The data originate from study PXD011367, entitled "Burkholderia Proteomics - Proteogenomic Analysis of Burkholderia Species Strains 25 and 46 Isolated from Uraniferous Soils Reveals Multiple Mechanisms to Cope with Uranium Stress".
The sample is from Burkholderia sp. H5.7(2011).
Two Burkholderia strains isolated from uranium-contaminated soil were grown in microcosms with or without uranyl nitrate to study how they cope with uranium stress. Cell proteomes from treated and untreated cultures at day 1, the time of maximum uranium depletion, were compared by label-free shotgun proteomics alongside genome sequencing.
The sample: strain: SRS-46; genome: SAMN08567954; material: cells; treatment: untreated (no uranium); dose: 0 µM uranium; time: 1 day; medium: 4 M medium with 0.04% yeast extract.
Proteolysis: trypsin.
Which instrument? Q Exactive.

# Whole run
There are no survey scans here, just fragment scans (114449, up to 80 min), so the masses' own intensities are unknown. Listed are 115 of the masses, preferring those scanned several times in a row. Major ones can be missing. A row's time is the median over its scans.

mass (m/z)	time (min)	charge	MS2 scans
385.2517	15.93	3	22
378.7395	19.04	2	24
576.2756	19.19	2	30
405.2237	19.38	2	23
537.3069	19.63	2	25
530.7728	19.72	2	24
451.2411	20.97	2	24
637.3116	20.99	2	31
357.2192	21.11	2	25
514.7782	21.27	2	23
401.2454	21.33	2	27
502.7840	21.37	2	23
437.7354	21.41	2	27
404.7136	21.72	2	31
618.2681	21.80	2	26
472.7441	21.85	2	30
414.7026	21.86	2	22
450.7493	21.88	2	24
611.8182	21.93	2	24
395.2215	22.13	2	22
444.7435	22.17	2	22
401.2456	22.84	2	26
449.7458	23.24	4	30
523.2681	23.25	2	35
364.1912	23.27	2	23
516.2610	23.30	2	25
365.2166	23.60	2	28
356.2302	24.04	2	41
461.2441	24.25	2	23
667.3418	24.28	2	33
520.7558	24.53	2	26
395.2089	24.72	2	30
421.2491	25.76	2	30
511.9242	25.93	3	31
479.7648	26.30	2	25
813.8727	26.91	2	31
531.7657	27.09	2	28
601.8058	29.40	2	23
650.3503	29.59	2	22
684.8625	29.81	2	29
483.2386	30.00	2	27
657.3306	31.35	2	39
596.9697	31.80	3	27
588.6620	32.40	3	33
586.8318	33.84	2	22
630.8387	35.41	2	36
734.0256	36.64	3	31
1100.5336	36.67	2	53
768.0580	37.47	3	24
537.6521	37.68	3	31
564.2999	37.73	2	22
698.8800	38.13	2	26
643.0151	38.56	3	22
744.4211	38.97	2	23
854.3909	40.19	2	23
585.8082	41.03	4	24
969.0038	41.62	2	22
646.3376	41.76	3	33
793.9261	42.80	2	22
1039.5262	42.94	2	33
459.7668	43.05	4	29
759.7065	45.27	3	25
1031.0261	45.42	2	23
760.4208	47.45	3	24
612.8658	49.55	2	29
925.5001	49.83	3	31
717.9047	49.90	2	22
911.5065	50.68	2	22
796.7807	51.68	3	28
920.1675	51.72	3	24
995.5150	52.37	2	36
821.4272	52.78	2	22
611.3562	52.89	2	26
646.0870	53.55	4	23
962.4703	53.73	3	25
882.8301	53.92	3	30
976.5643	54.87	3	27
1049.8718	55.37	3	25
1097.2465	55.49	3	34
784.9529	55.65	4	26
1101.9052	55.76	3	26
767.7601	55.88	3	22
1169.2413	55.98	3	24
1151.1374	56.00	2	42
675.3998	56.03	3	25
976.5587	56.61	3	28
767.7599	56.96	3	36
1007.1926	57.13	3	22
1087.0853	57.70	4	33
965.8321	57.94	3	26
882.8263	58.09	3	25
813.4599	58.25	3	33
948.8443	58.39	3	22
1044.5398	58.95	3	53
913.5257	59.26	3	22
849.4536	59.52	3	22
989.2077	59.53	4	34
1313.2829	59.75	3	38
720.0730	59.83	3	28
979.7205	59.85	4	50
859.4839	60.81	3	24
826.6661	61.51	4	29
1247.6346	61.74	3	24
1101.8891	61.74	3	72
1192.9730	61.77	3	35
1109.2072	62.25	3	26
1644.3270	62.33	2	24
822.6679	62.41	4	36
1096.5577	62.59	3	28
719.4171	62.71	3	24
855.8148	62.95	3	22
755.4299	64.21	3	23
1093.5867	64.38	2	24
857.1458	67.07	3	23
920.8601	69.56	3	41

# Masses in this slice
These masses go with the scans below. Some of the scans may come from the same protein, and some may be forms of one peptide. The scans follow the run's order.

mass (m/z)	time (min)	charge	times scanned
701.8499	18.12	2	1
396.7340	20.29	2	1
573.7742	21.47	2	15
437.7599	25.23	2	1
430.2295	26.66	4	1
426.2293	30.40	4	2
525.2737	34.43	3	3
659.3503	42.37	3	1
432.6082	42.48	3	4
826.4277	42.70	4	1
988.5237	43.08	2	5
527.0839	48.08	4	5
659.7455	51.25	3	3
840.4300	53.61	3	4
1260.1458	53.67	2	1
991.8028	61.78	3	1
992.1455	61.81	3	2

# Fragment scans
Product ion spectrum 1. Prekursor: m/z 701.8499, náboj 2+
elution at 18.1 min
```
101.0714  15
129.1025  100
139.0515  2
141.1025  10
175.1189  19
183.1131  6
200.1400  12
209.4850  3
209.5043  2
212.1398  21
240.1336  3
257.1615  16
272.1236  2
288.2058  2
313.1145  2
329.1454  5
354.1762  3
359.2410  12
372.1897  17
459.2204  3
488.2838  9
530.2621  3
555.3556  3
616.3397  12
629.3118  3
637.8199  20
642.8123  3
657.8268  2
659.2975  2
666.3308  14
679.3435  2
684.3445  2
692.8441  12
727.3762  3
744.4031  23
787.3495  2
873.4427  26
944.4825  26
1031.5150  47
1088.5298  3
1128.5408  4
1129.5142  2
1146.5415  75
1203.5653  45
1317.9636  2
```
Potential peptides:
* (+57.02)-AKDSAEQQEAIR [tentative]
* AK(+57.02)DSAEQQEAIR [speculative]
The doubt is over which residue is modified.
Fragment assignments for the leading candidate: 101.07 a1, 175.12 y1, 240.13 b2-NH3, 257.16 b2, 288.21 y2, 329.15 internal AEQ, 354.18 b3-H2O, 359.24 y3, 372.19 b3, 459.22 b4, 488.28 y4, 530.26 b5, 616.34 y5, 629.31 y11-NH3++, 637.82 y11++, 659.30 b6, 692.84 p-H2O++, 727.38 y6-NH3, 744.40 y6, 787.35 b7, 873.44 y7, 944.48 y8, 1031.52 y9, 1128.54 y10-H2O, 1129.51 y10-NH3, 1146.54 y10

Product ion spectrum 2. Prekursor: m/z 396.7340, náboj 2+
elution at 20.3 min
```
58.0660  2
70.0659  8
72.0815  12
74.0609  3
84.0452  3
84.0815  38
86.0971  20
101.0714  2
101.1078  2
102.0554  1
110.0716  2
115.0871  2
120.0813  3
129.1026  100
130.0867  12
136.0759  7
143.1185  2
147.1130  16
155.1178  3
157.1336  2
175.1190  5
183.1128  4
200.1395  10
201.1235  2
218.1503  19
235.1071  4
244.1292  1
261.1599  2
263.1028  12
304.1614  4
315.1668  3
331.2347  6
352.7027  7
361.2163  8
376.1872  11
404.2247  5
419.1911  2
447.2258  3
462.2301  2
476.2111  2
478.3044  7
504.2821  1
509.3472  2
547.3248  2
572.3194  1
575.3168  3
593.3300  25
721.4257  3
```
Potential peptides:
* AKDFLAK [firm]
Fragment assignments: 84.08 Imm-K-NH3, 86.10 Imm-L/I, 101.11 Imm-K, 120.08 Imm-F, 129.10 y1-H2O, 130.09 y1-NH3, 147.11 y1, 183.11 b2-NH3, 200.14 b2, 201.12 y2-NH3, 218.15 y2, 315.17 b3, 331.23 y3, 352.70 y6-NH3++, 361.22 y6++, 376.19 internal DFL, 447.23 internal DFLA, 478.30 y4, 504.28 internal KDFL, 547.32 a5, 575.32 b5, 593.33 y5, 721.43 y6

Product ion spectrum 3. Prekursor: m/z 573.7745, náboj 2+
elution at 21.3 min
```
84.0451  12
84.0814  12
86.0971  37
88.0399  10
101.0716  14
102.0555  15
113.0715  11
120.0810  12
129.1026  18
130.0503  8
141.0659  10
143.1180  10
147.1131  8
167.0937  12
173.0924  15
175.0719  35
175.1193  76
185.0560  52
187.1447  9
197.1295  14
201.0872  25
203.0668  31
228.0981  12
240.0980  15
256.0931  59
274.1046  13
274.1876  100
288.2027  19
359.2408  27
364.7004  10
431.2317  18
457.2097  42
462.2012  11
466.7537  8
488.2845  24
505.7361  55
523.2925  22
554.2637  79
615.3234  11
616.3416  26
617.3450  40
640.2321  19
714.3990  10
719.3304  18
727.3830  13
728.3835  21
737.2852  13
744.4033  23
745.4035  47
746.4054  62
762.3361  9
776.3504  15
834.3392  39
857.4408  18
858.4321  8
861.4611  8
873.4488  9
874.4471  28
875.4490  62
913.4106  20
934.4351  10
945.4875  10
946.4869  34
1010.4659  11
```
Potential peptides:
* DSAEQQEAIR [firm]
Fragment assignments: 84.05 Imm-E-H2O, 86.10 Imm-L/I, 88.04 a1, 101.07 Imm-Q, 102.06 Imm-E, 175.07 a2, 175.12 y1, 185.06 b2-H2O, 203.07 b2, 256.09 b3-H2O, 274.10 b3, 288.20 y2, 359.24 y3, 488.28 y4, 616.34 y5, 727.38 y6-NH3, 744.40 y6, 873.45 y7

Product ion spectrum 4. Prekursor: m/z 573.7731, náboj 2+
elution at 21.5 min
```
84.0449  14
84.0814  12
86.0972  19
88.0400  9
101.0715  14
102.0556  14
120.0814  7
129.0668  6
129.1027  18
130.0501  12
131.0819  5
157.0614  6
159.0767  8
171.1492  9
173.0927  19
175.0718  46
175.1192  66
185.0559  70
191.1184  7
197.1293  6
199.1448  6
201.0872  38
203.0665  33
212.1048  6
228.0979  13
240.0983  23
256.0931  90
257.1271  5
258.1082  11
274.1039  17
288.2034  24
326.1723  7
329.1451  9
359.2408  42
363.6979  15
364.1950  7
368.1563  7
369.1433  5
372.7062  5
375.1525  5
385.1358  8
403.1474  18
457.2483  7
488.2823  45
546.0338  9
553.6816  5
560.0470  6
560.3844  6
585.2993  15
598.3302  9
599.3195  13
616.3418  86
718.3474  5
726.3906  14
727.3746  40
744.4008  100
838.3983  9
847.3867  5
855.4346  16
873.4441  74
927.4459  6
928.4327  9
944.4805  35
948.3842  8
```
Same precursor as scan 3 and at about the same time. The peaks in common include that scan's b3, y1, y2, y3, y4, y5, y6 and y7.
Potential peptides:
* DSAEQQEAIR [firm]
Fragment assignments: 84.04 Imm-E-H2O, 86.10 Imm-L/I, 88.04 a1, 101.07 Imm-Q, 102.06 Imm-E, 131.08 internal SA-CO, 159.08 internal SA, 173.09 internal AE-CO, 175.07 a2, 175.12 y1, 185.06 b2-H2O, 201.09 internal AE, 203.07 b2, 240.10 internal EQ-H2O, 256.09 b3-H2O, 257.13 internal QQ, 258.11 internal EQ, 274.10 b3, 288.20 y2, 329.15 internal AEQ, 359.24 y3, 363.70 y6-H2O++, 364.20 y6-NH3++, 372.71 y6++, 375.15 a4, 385.14 b4-H2O, 403.15 b4, 488.28 y4, 598.33 y5-H2O, 599.32 y5-NH3, 616.34 y5, 726.39 y6-H2O, 727.37 y6-NH3, 744.40 y6, 855.43 y7-H2O, 873.44 y7, 927.45 y8-NH3, 944.48 y8

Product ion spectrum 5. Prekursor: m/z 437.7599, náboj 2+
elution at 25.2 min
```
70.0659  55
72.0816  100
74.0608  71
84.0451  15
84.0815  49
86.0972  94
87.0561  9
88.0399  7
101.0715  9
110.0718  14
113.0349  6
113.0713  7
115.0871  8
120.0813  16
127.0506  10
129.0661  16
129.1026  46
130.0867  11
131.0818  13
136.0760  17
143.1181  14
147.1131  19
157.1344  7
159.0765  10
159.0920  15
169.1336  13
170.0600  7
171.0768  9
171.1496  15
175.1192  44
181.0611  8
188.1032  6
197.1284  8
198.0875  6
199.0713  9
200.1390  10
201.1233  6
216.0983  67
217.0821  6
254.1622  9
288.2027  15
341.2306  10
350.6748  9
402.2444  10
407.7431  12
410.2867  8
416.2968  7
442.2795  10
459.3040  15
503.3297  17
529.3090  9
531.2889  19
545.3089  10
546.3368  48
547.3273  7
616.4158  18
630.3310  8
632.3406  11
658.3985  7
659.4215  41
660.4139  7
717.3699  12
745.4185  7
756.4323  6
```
Potential peptides:
* TNLSK(+43.01)LR [good]
Fragment assignments: 74.06 a1, 86.10 Imm-L/I, 87.06 Imm-N, 175.12 y1, 188.10 a2, 198.09 b2-H2O, 199.07 b2-NH3, 216.10 b2, 288.20 y2, 442.28 y3-NH3, 459.30 y3, 529.31 y4-NH3, 546.34 y4, 659.42 y5, 756.43 y6-NH3

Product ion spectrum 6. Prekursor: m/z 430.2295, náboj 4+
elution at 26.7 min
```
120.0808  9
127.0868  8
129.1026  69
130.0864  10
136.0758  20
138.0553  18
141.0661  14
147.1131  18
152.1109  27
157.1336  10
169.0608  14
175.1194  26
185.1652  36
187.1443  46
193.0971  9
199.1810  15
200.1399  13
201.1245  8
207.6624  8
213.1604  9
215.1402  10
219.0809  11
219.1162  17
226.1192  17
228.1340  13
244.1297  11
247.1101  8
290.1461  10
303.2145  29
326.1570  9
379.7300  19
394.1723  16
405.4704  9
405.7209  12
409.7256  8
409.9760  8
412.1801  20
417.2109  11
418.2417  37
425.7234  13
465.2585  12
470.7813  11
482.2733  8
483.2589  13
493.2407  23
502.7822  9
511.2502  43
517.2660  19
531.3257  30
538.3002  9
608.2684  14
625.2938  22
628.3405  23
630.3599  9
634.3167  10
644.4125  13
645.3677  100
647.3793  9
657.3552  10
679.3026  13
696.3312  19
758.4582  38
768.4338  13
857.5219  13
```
Potential peptides:
* EGDKVNAM(+15.99)VINIDRK [firm]
Fragment assignments: 129.10 y1-H2O, 130.09 y1-NH3, 147.11 y1, 152.11 y2++, 169.06 b2-H2O, 185.17 internal VI-CO, 200.14 internal IN-CO, 213.16 internal VI, 219.08 internal AM(+15.99), 219.12 internal M(+15.99)V-CO, 228.13 internal IN, 244.13 internal DK, 247.11 internal M(+15.99)V, 303.21 y2, 379.73 y6++, 412.18 b4-H2O, 418.24 y3, 425.72 p-H2O++++, 470.78 y8-CH4SO++, 502.78 y8++, 511.25 b5-H2O, 531.33 y4, 538.30 y9++, 625.29 b6-H2O, 628.34 y5-NH3, 645.37 y5, 696.33 b7-H2O, 758.46 y6, 857.52 y7

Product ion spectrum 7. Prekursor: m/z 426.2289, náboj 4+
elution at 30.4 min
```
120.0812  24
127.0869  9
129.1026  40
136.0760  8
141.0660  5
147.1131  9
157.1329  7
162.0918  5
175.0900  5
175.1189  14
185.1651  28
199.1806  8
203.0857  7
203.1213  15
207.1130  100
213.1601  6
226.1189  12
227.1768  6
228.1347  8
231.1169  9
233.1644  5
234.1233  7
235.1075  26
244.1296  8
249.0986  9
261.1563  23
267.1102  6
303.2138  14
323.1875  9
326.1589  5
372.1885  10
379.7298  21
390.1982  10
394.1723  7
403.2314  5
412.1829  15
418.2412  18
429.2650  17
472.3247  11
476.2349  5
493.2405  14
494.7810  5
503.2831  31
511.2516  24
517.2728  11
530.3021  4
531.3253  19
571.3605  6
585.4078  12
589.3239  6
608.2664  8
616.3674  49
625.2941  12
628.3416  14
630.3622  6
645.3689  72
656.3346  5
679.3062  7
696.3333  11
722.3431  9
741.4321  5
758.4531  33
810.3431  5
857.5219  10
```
Against scan 6, the neutral mass is about 16.00 Da lighter. Recurring here: scan 6's y1, y2, y3, y4, y5, y6, y6++ and y7. Shifted by that mass, divided by the ion's charge: scan 6's y8++ to 494.78, y9++ to 530.30.
Potential peptides:
* EGDKVNAMVINIDRK [firm]
Fragment assignments: 129.10 y1-H2O, 147.11 y1, 303.21 y2, 323.19 y5++, 379.73 y6++, 412.18 b4-H2O, 418.24 y3, 429.27 y7++, 494.78 y8++, 511.25 b5-H2O, 530.30 y9++, 531.33 y4, 625.29 b6-H2O, 628.34 y5-NH3, 645.37 y5, 696.33 b7-H2O, 741.43 y6-NH3, 758.45 y6, 857.52 y7

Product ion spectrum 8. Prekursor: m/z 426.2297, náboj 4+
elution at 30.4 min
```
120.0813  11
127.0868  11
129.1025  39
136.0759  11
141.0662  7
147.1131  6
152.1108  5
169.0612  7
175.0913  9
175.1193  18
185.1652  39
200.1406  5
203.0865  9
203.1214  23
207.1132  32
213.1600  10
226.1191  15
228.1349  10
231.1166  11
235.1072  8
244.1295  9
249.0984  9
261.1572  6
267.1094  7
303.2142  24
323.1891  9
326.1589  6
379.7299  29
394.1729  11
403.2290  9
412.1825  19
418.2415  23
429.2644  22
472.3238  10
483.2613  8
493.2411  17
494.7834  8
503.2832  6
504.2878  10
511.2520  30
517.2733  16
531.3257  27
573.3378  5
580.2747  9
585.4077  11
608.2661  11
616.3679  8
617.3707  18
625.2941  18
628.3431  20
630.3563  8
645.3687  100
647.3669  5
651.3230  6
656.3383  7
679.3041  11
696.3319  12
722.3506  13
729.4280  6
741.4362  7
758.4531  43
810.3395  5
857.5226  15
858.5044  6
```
Same precursor as scan 7 and at about the same time. Recurring here: that scan's y4, y5, y5++, y6, y6++, y7, y7++ and y8++.
Potential peptides:
* EGDKVNAMVINIDRK [firm]
Fragment assignments: 129.10 y1-H2O, 147.11 y1, 152.11 y2++, 169.06 b2-H2O, 175.09 internal AM-CO, 185.17 internal VI-CO, 200.14 internal IN-CO, 203.09 internal AM, 203.12 internal MV-CO, 213.16 internal VI, 228.13 internal IN, 231.12 internal MV, 244.13 internal DK, 303.21 y2, 323.19 y5++, 379.73 y6++, 412.18 b4-H2O, 418.24 y3, 429.26 y7++, 494.78 y8++, 511.25 b5-H2O, 531.33 y4, 625.29 b6-H2O, 628.34 y5-NH3, 645.37 y5, 696.33 b7-H2O, 758.45 y6, 857.52 y7

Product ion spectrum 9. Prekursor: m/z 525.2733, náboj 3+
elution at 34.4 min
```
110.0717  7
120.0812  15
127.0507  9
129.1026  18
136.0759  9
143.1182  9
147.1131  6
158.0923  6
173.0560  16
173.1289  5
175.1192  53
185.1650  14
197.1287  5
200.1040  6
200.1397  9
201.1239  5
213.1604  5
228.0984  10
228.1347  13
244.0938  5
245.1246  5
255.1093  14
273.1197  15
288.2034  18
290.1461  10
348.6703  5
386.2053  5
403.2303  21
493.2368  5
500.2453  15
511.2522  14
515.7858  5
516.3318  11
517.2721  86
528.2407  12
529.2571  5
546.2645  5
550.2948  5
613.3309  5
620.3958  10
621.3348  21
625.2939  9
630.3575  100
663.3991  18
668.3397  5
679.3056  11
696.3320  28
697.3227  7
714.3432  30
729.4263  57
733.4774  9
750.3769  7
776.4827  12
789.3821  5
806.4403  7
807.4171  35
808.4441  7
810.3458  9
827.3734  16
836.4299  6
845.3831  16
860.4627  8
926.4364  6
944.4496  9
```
Compared with scan 7, this peptide measures about 128.09 Da lighter. Shifted by that mass: scan 7's y2 to 175.12 (y1 here), y3 to 290.15 (y2 here), y4 to 403.23 (y3 here), y5 to 517.27 (y4 here), y6 to 630.36 (y5 here).
Potential peptides:
* EGDKVNAMVINIDR [firm]
Fragment assignments: 158.09 y1-NH3, 173.06 internal GD, 175.12 y1, 185.17 internal VI-CO, 200.14 internal IN-CO, 213.16 internal VI, 228.13 internal IN, 273.12 y2-NH3, 290.15 y2, 348.67 b7-H2O++, 386.21 y3-NH3, 403.23 y3, 500.25 y4-NH3, 511.25 b5-H2O, 517.27 y4, 529.26 b5, 613.33 y5-NH3, 625.29 b6-H2O, 630.36 y5, 696.33 b7-H2O, 697.32 b7-NH3, 714.34 b7, 729.43 y6, 827.37 b8-H2O, 845.38 b8, 860.46 y7, 926.44 b9-H2O, 944.45 b9

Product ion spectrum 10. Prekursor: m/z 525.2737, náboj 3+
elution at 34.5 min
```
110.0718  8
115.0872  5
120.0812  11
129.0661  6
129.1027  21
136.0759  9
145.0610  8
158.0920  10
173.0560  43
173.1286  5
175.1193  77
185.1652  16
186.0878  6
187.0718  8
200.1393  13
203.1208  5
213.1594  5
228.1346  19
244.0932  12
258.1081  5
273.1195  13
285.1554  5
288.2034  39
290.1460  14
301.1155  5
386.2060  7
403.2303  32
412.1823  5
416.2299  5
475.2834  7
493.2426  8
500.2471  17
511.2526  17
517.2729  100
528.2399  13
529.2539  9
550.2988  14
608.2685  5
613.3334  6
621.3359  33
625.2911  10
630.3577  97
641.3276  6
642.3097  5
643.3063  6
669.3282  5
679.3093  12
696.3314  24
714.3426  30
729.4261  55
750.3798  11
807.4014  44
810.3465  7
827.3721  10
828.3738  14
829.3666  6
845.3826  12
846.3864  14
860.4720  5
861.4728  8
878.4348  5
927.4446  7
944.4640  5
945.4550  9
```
Same precursor as scan 9 and at about the same time. Recurring here: scan 9's b8, y1, y2, y3, y4, y5, y6 and y7.
Potential peptides:
* EGDKVNAMVINIDR [firm]
Fragment assignments: 145.06 internal GD-CO, 158.09 y1-NH3, 173.06 internal GD, 175.12 y1, 185.17 internal VI-CO, 186.09 internal NA, 187.07 b2, 200.14 internal IN-CO, 213.16 internal VI, 228.13 internal IN, 273.12 y2-NH3, 285.16 internal VNA, 290.15 y2, 386.21 y3-NH3, 403.23 y3, 412.18 b4-H2O, 500.25 y4-NH3, 511.25 b5-H2O, 517.27 y4, 613.33 y5-NH3, 625.29 b6-H2O, 630.36 y5, 643.31 b6, 696.33 b7-H2O, 714.34 b7, 729.43 y6, 827.37 b8-H2O, 845.38 b8, 860.47 y7

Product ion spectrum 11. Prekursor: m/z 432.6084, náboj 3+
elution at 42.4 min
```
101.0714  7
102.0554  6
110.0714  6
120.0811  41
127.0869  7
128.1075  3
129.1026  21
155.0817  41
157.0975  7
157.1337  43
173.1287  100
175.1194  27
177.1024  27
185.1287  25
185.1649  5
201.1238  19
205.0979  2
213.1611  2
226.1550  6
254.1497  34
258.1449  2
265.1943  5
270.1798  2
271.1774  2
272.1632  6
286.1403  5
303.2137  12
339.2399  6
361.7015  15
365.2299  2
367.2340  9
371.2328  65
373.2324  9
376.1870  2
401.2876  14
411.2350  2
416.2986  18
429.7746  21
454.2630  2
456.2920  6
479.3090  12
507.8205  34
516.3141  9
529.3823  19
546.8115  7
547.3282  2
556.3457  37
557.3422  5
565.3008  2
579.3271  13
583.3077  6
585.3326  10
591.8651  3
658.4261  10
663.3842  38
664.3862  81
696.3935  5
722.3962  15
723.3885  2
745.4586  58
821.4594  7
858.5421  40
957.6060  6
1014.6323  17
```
Potential peptides:
* IAPGVLSELLKR [firm]
Fragment assignments: 102.06 Imm-E, 157.13 a2, 175.12 y1, 185.13 b2, 254.15 internal PGV, 265.19 y4++, 270.18 internal GVL, 303.21 y2, 367.23 internal PGVL, 371.23 y10+++, 373.23 y6++, 416.30 y3, 429.77 y7++, 454.26 internal PGVLS, 479.31 y8++, 507.82 y9++, 529.38 y4, 556.35 y10++, 583.31 internal PGVLSE, 591.87 y11++, 658.43 y5, 745.46 y6, 858.54 y7, 957.61 y8, 1014.63 y9

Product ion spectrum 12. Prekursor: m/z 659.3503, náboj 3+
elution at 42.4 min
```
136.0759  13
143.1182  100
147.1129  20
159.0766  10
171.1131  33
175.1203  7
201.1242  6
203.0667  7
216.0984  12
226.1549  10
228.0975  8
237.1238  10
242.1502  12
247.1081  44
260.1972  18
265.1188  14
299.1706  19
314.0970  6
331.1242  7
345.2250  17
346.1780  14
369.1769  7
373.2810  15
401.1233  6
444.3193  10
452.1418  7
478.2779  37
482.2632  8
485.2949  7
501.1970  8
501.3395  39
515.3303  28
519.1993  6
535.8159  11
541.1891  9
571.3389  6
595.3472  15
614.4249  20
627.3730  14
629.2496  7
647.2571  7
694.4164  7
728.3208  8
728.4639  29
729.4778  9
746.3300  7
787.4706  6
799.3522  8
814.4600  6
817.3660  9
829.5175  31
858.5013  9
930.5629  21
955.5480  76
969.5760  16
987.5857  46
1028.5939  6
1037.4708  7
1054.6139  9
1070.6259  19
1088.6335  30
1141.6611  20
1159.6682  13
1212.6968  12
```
Potential peptides:
* GLQSDSSAAATGTTNLGALLK [firm]
Fragment assignments: 143.12 a2, 147.11 y1, 159.08 internal SA, 171.11 b2, 203.07 internal SD, 216.10 internal QS, 242.15 internal LQ, 260.20 y2, 299.17 b3, 331.12 internal QSD, 369.18 b4-NH3, 373.28 y3, 444.32 y4, 485.29 y10-H2O++, 501.34 y5, 535.82 y11-H2O++, 571.34 y12-H2O++, 614.42 y6, 728.32 b8-H2O, 728.46 y7, 746.33 b8, 799.35 b9-H2O, 817.37 b9, 829.52 y8, 930.56 y9, 969.58 y10-H2O, 987.59 y10, 1070.63 y11-H2O, 1088.63 y11, 1141.66 y12-H2O, 1159.67 y12, 1212.70 y13-H2O

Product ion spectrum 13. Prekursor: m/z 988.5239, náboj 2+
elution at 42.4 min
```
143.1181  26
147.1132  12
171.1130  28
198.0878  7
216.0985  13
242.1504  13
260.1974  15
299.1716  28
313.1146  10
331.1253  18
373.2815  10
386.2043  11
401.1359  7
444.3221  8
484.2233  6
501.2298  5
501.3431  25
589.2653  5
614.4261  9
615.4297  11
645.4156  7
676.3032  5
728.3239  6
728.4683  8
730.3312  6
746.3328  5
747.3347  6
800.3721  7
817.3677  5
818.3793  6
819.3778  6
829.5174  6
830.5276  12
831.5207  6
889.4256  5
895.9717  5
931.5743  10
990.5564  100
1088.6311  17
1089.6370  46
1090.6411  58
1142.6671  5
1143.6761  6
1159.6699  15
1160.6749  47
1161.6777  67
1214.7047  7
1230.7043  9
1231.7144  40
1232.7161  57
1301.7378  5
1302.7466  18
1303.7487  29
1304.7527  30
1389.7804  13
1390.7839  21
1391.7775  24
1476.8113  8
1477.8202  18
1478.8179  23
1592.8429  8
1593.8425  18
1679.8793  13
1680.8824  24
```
Same neutral mass as scan 12, in a different charge state and at about the same time. Recurring here: that scan's y3, y4, y5, y6, y7, y8, y11 and y12.
Potential peptides:
* GLQSDSSAAATGTTNLGALLK [firm]
Fragment assignments: 143.12 a2, 147.11 y1, 171.11 b2, 242.15 internal LGA, 260.20 y2, 299.17 b3, 313.11 internal QSD-H2O, 331.13 internal QSD, 373.28 y3, 386.20 b4, 444.32 y4, 501.23 b5, 501.34 y5, 614.43 y6, 728.32 b8-H2O, 728.47 y7, 746.33 b8, 817.37 b9, 829.52 y8, 1088.63 y11, 1159.67 y12, 1230.70 y13, 1301.74 y14

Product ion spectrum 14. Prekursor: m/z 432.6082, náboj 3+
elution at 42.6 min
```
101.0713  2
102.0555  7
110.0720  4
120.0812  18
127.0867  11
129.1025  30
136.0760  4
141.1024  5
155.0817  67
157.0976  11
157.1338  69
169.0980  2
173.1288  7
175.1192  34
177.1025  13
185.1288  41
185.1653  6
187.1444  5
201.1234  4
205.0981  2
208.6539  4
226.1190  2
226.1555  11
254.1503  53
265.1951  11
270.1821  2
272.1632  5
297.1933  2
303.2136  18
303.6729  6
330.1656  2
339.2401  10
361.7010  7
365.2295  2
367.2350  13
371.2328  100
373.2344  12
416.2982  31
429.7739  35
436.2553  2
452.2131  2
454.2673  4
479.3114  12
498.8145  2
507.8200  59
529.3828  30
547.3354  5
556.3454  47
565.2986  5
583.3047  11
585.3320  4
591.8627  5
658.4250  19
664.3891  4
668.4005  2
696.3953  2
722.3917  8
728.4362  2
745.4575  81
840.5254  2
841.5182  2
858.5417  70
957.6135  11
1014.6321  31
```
Same precursor as scan 11 and at about the same time. Recurring here: scan 11's y7++, y8, y8++, y9, y9++, y10++, y10+++ and y11++.
Potential peptides:
* IAPGVLSELLKR [firm]
Fragment assignments: 102.06 Imm-E, 127.09 internal PG-CO, 129.10 internal GV-CO, 141.10 internal AP-CO, 155.08 internal PG, 157.10 internal GV, 157.13 a2, 169.10 internal AP, 173.13 internal LS-CO, 175.12 y1, 185.13 b2, 201.12 internal LS, 208.65 y3++, 226.12 internal APG, 254.15 internal PGV, 265.20 y4++, 270.18 internal GVL, 303.21 y2, 330.17 internal LSE, 367.24 internal PGVL, 371.23 y10+++, 373.23 y6++, 416.30 y3, 429.77 y7++, 454.27 internal PGVLS, 479.31 y8++, 498.81 y9-H2O++, 507.82 y9++, 529.38 y4, 547.34 y10-H2O++, 556.35 y10++, 591.86 y11++, 658.43 y5, 728.44 y6-NH3, 745.46 y6, 840.53 y7-H2O, 841.52 y7-NH3, 858.54 y7, 957.61 y8, 1014.63 y9

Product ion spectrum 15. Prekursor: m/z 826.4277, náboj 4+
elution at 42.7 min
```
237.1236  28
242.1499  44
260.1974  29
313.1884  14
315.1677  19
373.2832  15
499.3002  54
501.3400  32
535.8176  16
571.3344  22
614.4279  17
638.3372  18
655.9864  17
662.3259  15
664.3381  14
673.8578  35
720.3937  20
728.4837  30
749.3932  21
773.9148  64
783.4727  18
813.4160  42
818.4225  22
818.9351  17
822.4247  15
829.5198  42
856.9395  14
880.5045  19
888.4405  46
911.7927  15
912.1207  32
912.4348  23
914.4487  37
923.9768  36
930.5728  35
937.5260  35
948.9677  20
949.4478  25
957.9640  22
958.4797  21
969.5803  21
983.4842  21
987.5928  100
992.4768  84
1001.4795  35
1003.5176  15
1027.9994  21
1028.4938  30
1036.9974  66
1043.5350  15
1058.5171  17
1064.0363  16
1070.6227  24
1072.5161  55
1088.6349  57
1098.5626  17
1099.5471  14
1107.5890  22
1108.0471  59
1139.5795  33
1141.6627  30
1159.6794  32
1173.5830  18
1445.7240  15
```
Compared with scan 13, this peptide measures about 1326.65 Da heavier. Shared peaks include scan 13's y2, y3, y5, y6, y7, y8, y11 and y12.
Potential peptides:
* AKDSAEQQEAIRGLQSDSSAAATGTTNLGALLK [firm]
Fragment assignments: 237.12 b5++, 242.15 internal LQ, 260.20 y2, 315.17 b3, 373.28 y3, 501.34 y5, 535.82 y11-H2O++, 571.33 y12-H2O++, 614.43 y6, 664.34 b12++, 728.48 y7, 749.39 b14++, 813.42 b15++, 829.52 y8, 856.94 b16++, 914.45 b17++, 930.57 y9, 948.97 b18-H2O++, 949.45 b18-NH3++, 957.96 b18++, 969.58 y10-H2O, 987.59 y10, 992.48 b19-H2O++, 1001.48 b19++, 1028.00 b20-H2O++, 1028.49 b20-NH3++, 1037.00 b20++, 1070.62 y11-H2O, 1072.52 b21++, 1088.63 y11, 1099.55 b22-NH3++, 1108.05 b22++, 1141.66 y12-H2O, 1159.68 y12

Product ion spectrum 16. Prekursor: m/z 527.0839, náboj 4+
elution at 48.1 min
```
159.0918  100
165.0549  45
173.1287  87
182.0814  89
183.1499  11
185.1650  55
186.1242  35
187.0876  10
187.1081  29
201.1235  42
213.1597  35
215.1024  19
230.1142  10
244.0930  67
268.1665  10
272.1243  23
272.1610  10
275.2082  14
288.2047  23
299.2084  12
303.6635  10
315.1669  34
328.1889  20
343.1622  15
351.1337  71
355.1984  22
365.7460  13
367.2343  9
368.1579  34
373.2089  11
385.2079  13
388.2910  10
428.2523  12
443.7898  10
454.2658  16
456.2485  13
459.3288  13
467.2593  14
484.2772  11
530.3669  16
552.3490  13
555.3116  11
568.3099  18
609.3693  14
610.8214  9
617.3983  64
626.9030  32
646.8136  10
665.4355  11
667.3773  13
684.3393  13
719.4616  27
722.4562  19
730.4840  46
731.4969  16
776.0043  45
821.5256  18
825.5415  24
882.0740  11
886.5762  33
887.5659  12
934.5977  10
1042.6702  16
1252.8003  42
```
Potential peptides:
* AGDVLVLGKPLGVGVLSAALKK [firm]
Fragment assignments: 230.11 internal SAA, 244.09 b3, 268.17 internal PLG, 272.12 internal GDV, 272.16 internal LSA, 275.21 y2, 299.21 internal LGK, 315.17 a4, 328.19 internal DVL, 343.16 b4, 365.75 y7++, 367.23 internal PLGV, 385.21 internal GDVL, 388.29 y3, 428.25 a5, 443.79 y9++, 456.25 b5, 459.33 y4, 530.37 y5, 555.31 b6, 617.40 y6, 626.90 y13++, 719.46 y15++, 730.48 y7, 776.00 y16++, 825.54 y17++, 882.07 y18++, 886.58 y9, 1042.67 y11, 1252.80 y13

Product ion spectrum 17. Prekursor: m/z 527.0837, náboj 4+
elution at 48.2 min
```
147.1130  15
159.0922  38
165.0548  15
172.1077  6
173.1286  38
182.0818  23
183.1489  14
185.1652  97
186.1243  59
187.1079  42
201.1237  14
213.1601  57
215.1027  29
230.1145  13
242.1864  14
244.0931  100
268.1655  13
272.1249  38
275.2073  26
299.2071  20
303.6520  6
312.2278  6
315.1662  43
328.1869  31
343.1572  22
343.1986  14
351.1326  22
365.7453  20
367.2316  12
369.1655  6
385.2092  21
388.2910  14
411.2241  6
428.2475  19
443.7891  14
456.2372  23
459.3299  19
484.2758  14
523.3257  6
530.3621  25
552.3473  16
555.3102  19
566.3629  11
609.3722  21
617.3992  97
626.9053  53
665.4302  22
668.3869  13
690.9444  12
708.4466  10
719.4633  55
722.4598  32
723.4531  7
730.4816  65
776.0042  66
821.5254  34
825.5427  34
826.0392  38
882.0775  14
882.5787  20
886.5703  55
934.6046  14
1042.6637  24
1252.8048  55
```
Same precursor as scan 16 and at about the same time. The peaks in common include that scan's y9++, y11, y13, y13++, y15++, y16++, y17++ and y18++.
Potential peptides:
* AGDVLVLGKPLGVGVLSAALKK [firm]
Fragment assignments: 147.11 y1, 173.13 internal LS-CO, 185.17 internal VL-CO, 186.12 internal GK, 187.11 internal DV-CO, 201.12 internal LS, 213.16 internal VL, 215.10 internal DV, 230.11 internal SAA, 242.19 internal LK, 244.09 b3, 268.17 internal PLG, 272.12 internal GDV, 275.21 y2, 299.21 internal LGK, 312.23 internal VLV, 315.17 a4, 328.19 internal DVL, 343.16 b4, 343.20 internal LSAA, 365.75 y7++, 367.23 internal PLGV, 385.21 internal GDVL, 388.29 y3, 428.25 a5, 443.79 y9++, 456.24 b5, 459.33 y4, 523.33 b11-H2O++, 530.36 y5, 555.31 b6, 617.40 y6, 626.91 y13++, 668.39 b7, 690.94 y14++, 719.46 y15++, 730.48 y7, 776.00 y16++, 825.54 y17++, 826.04 y17++ 13C, 882.08 y18++, 882.58 y18++ 13C, 886.57 y9, 1042.66 y11, 1252.80 y13

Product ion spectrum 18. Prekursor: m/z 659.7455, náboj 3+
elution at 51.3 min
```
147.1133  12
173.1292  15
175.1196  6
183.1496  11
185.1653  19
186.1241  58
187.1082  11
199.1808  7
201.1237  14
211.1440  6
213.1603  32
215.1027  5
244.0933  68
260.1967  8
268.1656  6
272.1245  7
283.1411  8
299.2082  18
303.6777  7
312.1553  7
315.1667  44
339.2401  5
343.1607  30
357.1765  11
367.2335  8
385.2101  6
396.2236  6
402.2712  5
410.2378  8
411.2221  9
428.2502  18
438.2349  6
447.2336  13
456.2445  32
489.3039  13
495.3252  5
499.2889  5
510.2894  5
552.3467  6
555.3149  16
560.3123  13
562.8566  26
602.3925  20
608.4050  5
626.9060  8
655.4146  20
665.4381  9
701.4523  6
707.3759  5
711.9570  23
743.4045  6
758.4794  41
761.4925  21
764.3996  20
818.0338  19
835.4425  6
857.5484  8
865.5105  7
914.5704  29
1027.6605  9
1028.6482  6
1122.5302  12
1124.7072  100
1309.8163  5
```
Compared with scan 17, this peptide measures about 128.09 Da lighter. Recurring here: scan 17's b3, b4, b5, b6 and y1. Shifted by that mass: that scan's y3 to 260.20 (y2 here), y5 to 402.27 (y4 here), y6 to 489.30 (y5 here), y7 to 602.39 (y6 here), y9 to 758.48 (y8 here).
Potential peptides:
* AGDVLVLGKPLGVGVLSAALK [firm]
Fragment assignments: 147.11 y1, 173.13 internal LS-CO, 183.15 internal PL-CO, 185.17 internal VL-CO, 186.12 internal GK, 187.11 internal DV-CO, 201.12 internal LS, 211.14 internal PL, 213.16 internal VL, 215.10 internal DV, 244.09 b3, 260.20 y2, 268.17 internal PLG, 272.12 internal GDV, 299.21 internal LGK, 315.17 a4, 339.24 internal KPL, 343.16 b4, 367.23 internal PLGV, 385.21 internal GDVL, 402.27 y4, 428.25 a5, 438.23 b5-H2O, 456.24 b5, 489.30 y5, 555.31 b6, 562.86 y12++, 602.39 y6, 626.91 y13++, 655.41 y14++, 701.45 y7, 711.96 y15++, 758.48 y8, 761.49 y16++, 818.03 y17++, 857.55 y9, 914.57 y10, 1027.66 y11, 1124.71 y12, 1309.82 y14

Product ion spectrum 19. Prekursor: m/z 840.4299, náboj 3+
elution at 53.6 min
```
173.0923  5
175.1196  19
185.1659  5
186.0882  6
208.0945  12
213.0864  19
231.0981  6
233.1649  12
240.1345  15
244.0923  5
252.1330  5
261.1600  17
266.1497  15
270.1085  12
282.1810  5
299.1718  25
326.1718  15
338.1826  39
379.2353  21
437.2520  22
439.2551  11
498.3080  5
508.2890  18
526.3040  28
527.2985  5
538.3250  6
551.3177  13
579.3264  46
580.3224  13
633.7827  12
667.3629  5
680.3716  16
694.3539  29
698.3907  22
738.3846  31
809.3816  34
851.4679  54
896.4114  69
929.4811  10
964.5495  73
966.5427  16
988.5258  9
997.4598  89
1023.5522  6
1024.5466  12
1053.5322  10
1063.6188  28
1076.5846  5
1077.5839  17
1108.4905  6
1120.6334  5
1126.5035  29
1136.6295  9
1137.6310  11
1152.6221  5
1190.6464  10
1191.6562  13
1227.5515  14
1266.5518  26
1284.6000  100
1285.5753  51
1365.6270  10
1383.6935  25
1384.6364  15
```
Potential peptides:
* ATPPALFPDLLVGTETSDDAAVYR [firm]
Fragment assignments: 173.09 b2, 175.12 y1, 213.09 internal PD, 231.10 internal TE, 233.16 internal LF-CO, 252.13 b3-H2O, 261.16 internal LF, 266.15 internal PPA, 282.18 internal PAL, 326.17 internal PDL, 338.18 y2, 379.24 internal PPAL, 437.25 y3, 439.26 internal PDLL, 508.29 y4, 526.30 internal PPALF, 538.33 internal PDLLV, 551.32 b6, 579.33 y5, 633.78 y12-H2O++, 680.37 b7-H2O, 694.35 y6, 698.39 b7, 809.38 y7, 896.41 y8, 997.46 y9, 1023.55 b10, 1108.49 y10-H2O, 1126.50 y10, 1136.63 b11, 1137.63 b11 13C, 1227.55 y11, 1266.55 y12-H2O, 1365.63 y13-H2O

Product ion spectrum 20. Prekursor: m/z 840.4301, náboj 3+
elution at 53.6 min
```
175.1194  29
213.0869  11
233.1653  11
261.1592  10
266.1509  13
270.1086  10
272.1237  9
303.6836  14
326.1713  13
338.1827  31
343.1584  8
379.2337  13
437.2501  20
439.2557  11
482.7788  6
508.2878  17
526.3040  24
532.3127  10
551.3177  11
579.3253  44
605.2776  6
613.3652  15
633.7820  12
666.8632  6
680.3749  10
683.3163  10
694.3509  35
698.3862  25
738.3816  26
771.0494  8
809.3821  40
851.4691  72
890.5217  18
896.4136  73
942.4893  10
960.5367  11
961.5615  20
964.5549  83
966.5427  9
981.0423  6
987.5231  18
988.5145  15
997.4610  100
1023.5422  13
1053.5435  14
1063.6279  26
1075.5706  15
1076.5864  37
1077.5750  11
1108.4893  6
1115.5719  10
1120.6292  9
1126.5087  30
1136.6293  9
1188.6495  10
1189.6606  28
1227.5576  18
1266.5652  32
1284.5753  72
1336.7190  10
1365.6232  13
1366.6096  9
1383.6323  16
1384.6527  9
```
The same precursor as scan 19 and at about the same time. Recurring here: that scan's y4, y5, y6, y7, y8, y9, y10 and y11.
Potential peptides:
* ATPPALFPDLLVGTETSDDAAVYR [firm]
Fragment assignments: 175.12 y1, 213.09 internal PD, 233.17 internal LF-CO, 261.16 internal LF, 266.15 internal PPA, 326.17 internal PDL, 338.18 y2, 379.23 internal PPAL, 437.25 y3, 439.26 internal PDLL, 508.29 y4, 526.30 internal PPALF, 551.32 b6, 579.33 y5, 605.28 y11-H2O++, 633.78 y12-H2O++, 680.37 b7-H2O, 683.32 y13-H2O++, 694.35 y6, 698.39 b7, 809.38 y7, 896.41 y8, 997.46 y9, 1023.54 b10, 1108.49 y10-H2O, 1126.51 y10, 1136.63 b11, 1227.56 y11, 1266.57 y12-H2O, 1284.58 y12, 1365.62 y13-H2O, 1366.61 y13-NH3, 1383.63 y13

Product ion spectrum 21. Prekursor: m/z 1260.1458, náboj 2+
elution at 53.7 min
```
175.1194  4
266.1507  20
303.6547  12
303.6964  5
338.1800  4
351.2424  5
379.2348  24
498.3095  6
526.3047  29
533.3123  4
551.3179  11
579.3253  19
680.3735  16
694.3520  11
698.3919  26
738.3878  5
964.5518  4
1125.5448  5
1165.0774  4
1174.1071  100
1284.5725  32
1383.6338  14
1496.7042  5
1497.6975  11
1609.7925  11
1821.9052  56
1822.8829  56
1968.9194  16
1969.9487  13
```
Same neutral mass as scan 20, at another charge and at about the same time. Recurring here: that scan's b6, b7, y1, y2, y5, y6, y12 and y13.
Potential peptides:
* ATPPALFPDLLVGTETSDDAAVYR [good]
Fragment assignments: 175.12 y1, 266.15 internal PPA, 338.18 y2, 379.23 internal PPAL, 526.30 internal PPALF, 533.31 b6-H2O, 551.32 b6, 579.33 y5, 680.37 b7-H2O, 694.35 y6, 698.39 b7, 1165.08 y22-H2O++, 1174.11 y22++, 1284.57 y12, 1383.63 y13, 1496.70 y14, 1609.79 y15, 1821.91 y17, 1968.92 y18

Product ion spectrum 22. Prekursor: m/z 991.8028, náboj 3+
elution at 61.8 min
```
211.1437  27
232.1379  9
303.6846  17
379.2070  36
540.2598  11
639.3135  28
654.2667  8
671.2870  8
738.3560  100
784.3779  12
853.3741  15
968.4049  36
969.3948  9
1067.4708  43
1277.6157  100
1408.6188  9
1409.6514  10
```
Potential peptides:
* LNDEQAIVATTDFFMPIVDDPFDFGR [good]
Fragment assignments: 211.14 internal PI, 232.14 y2, 379.21 y3, 540.26 internal PIVDD, 639.31 y11++, 654.27 b6-NH3, 671.29 b6, 738.36 y6, 784.38 b7, 853.37 y7, 968.40 y8, 1067.47 y9, 1277.62 y11

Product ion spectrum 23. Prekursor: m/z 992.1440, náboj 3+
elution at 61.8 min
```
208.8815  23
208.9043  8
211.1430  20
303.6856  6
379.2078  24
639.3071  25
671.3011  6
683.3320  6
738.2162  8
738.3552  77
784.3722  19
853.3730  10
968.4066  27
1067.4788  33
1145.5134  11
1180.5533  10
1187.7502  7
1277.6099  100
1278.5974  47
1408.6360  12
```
Potential peptides:
* LNDEQAIVATTDFFMPIVDDPFDFGR at M+1 [good]
Fragment assignments: 211.14 internal PI, 379.21 y3, 639.31 y11++, 671.30 b6, 738.36 y6, 784.37 b7, 853.37 y7, 968.41 y8, 1067.48 y9, 1180.55 y10, 1277.61 y11, 1408.64 y12

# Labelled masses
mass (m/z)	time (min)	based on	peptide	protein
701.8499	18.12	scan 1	(+57.02)-AKDSAEQQEAIR (only a guess)	30S ribosomal protein S1 (A0A2S8IN63), if the peptide is right
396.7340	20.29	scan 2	AKDFLAK	artP
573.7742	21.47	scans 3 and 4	DSAEQQEAIR	30S ribosomal protein S1 (A0A2S8IN63)
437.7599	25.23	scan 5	TNLSK(+43.01)LR	artP
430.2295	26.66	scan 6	EGDKVNAM(+15.99)VINIDRK	30S ribosomal protein S1 (A0A2S8IN63)
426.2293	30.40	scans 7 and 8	EGDKVNAMVINIDRK	30S ribosomal protein S1 (A0A2S8IN63)
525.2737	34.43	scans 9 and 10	EGDKVNAMVINIDR	30S ribosomal protein S1 (A0A2S8IN63)
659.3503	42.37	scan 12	GLQSDSSAAATGTTNLGALLK	30S ribosomal protein S1 (A0A2S8IN63)
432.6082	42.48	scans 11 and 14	IAPGVLSELLKR	selD
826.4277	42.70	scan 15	AKDSAEQQEAIRGLQSDSSAAATGTTNLGALLK	30S ribosomal protein S1 (A0A2S8IN63)
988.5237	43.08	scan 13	GLQSDSSAAATGTTNLGALLK	30S ribosomal protein S1 (A0A2S8IN63)
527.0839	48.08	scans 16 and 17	AGDVLVLGKPLGVGVLSAALKK	selD
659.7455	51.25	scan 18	AGDVLVLGKPLGVGVLSAALK	selD
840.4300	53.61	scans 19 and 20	ATPPALFPDLLVGTETSDDAAVYR	selD
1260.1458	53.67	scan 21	ATPPALFPDLLVGTETSDDAAVYR	selD
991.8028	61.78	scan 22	LNDEQAIVATTDFFMPIVDDPFDFGR	selD
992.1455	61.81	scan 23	LNDEQAIVATTDFFMPIVDDPFDFGR at M+1	selD

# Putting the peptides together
- Scans 2 and 5: 2 peptides of Arginine transporter ATP-binding subunit (artP, A0A1R1JGL8, Burkholderia ubonensis). These scans cover residues 70-76 and 232-238 of its 241 residues.
- Scans 3, 4, 6, 7, 8, 9, 10, 12, 13 and 15: 5 peptides of 30S ribosomal protein S1 (C5615_20705, A0A2S8IN63, Burkholderia cepacia). These scans cover residues 506-520 and 530-562 of its 570 residues. Scan 1 may belong here too.
- Scans 11, 14, 16, 17, 18, 19, 20, 21, 22 and 23: 5 peptides of Selenide, water dikinase (selD, A0A1B4Q3A5, Burkholderia cepacia). These scans cover residues 30-91 and 179-200 of its 357 residues.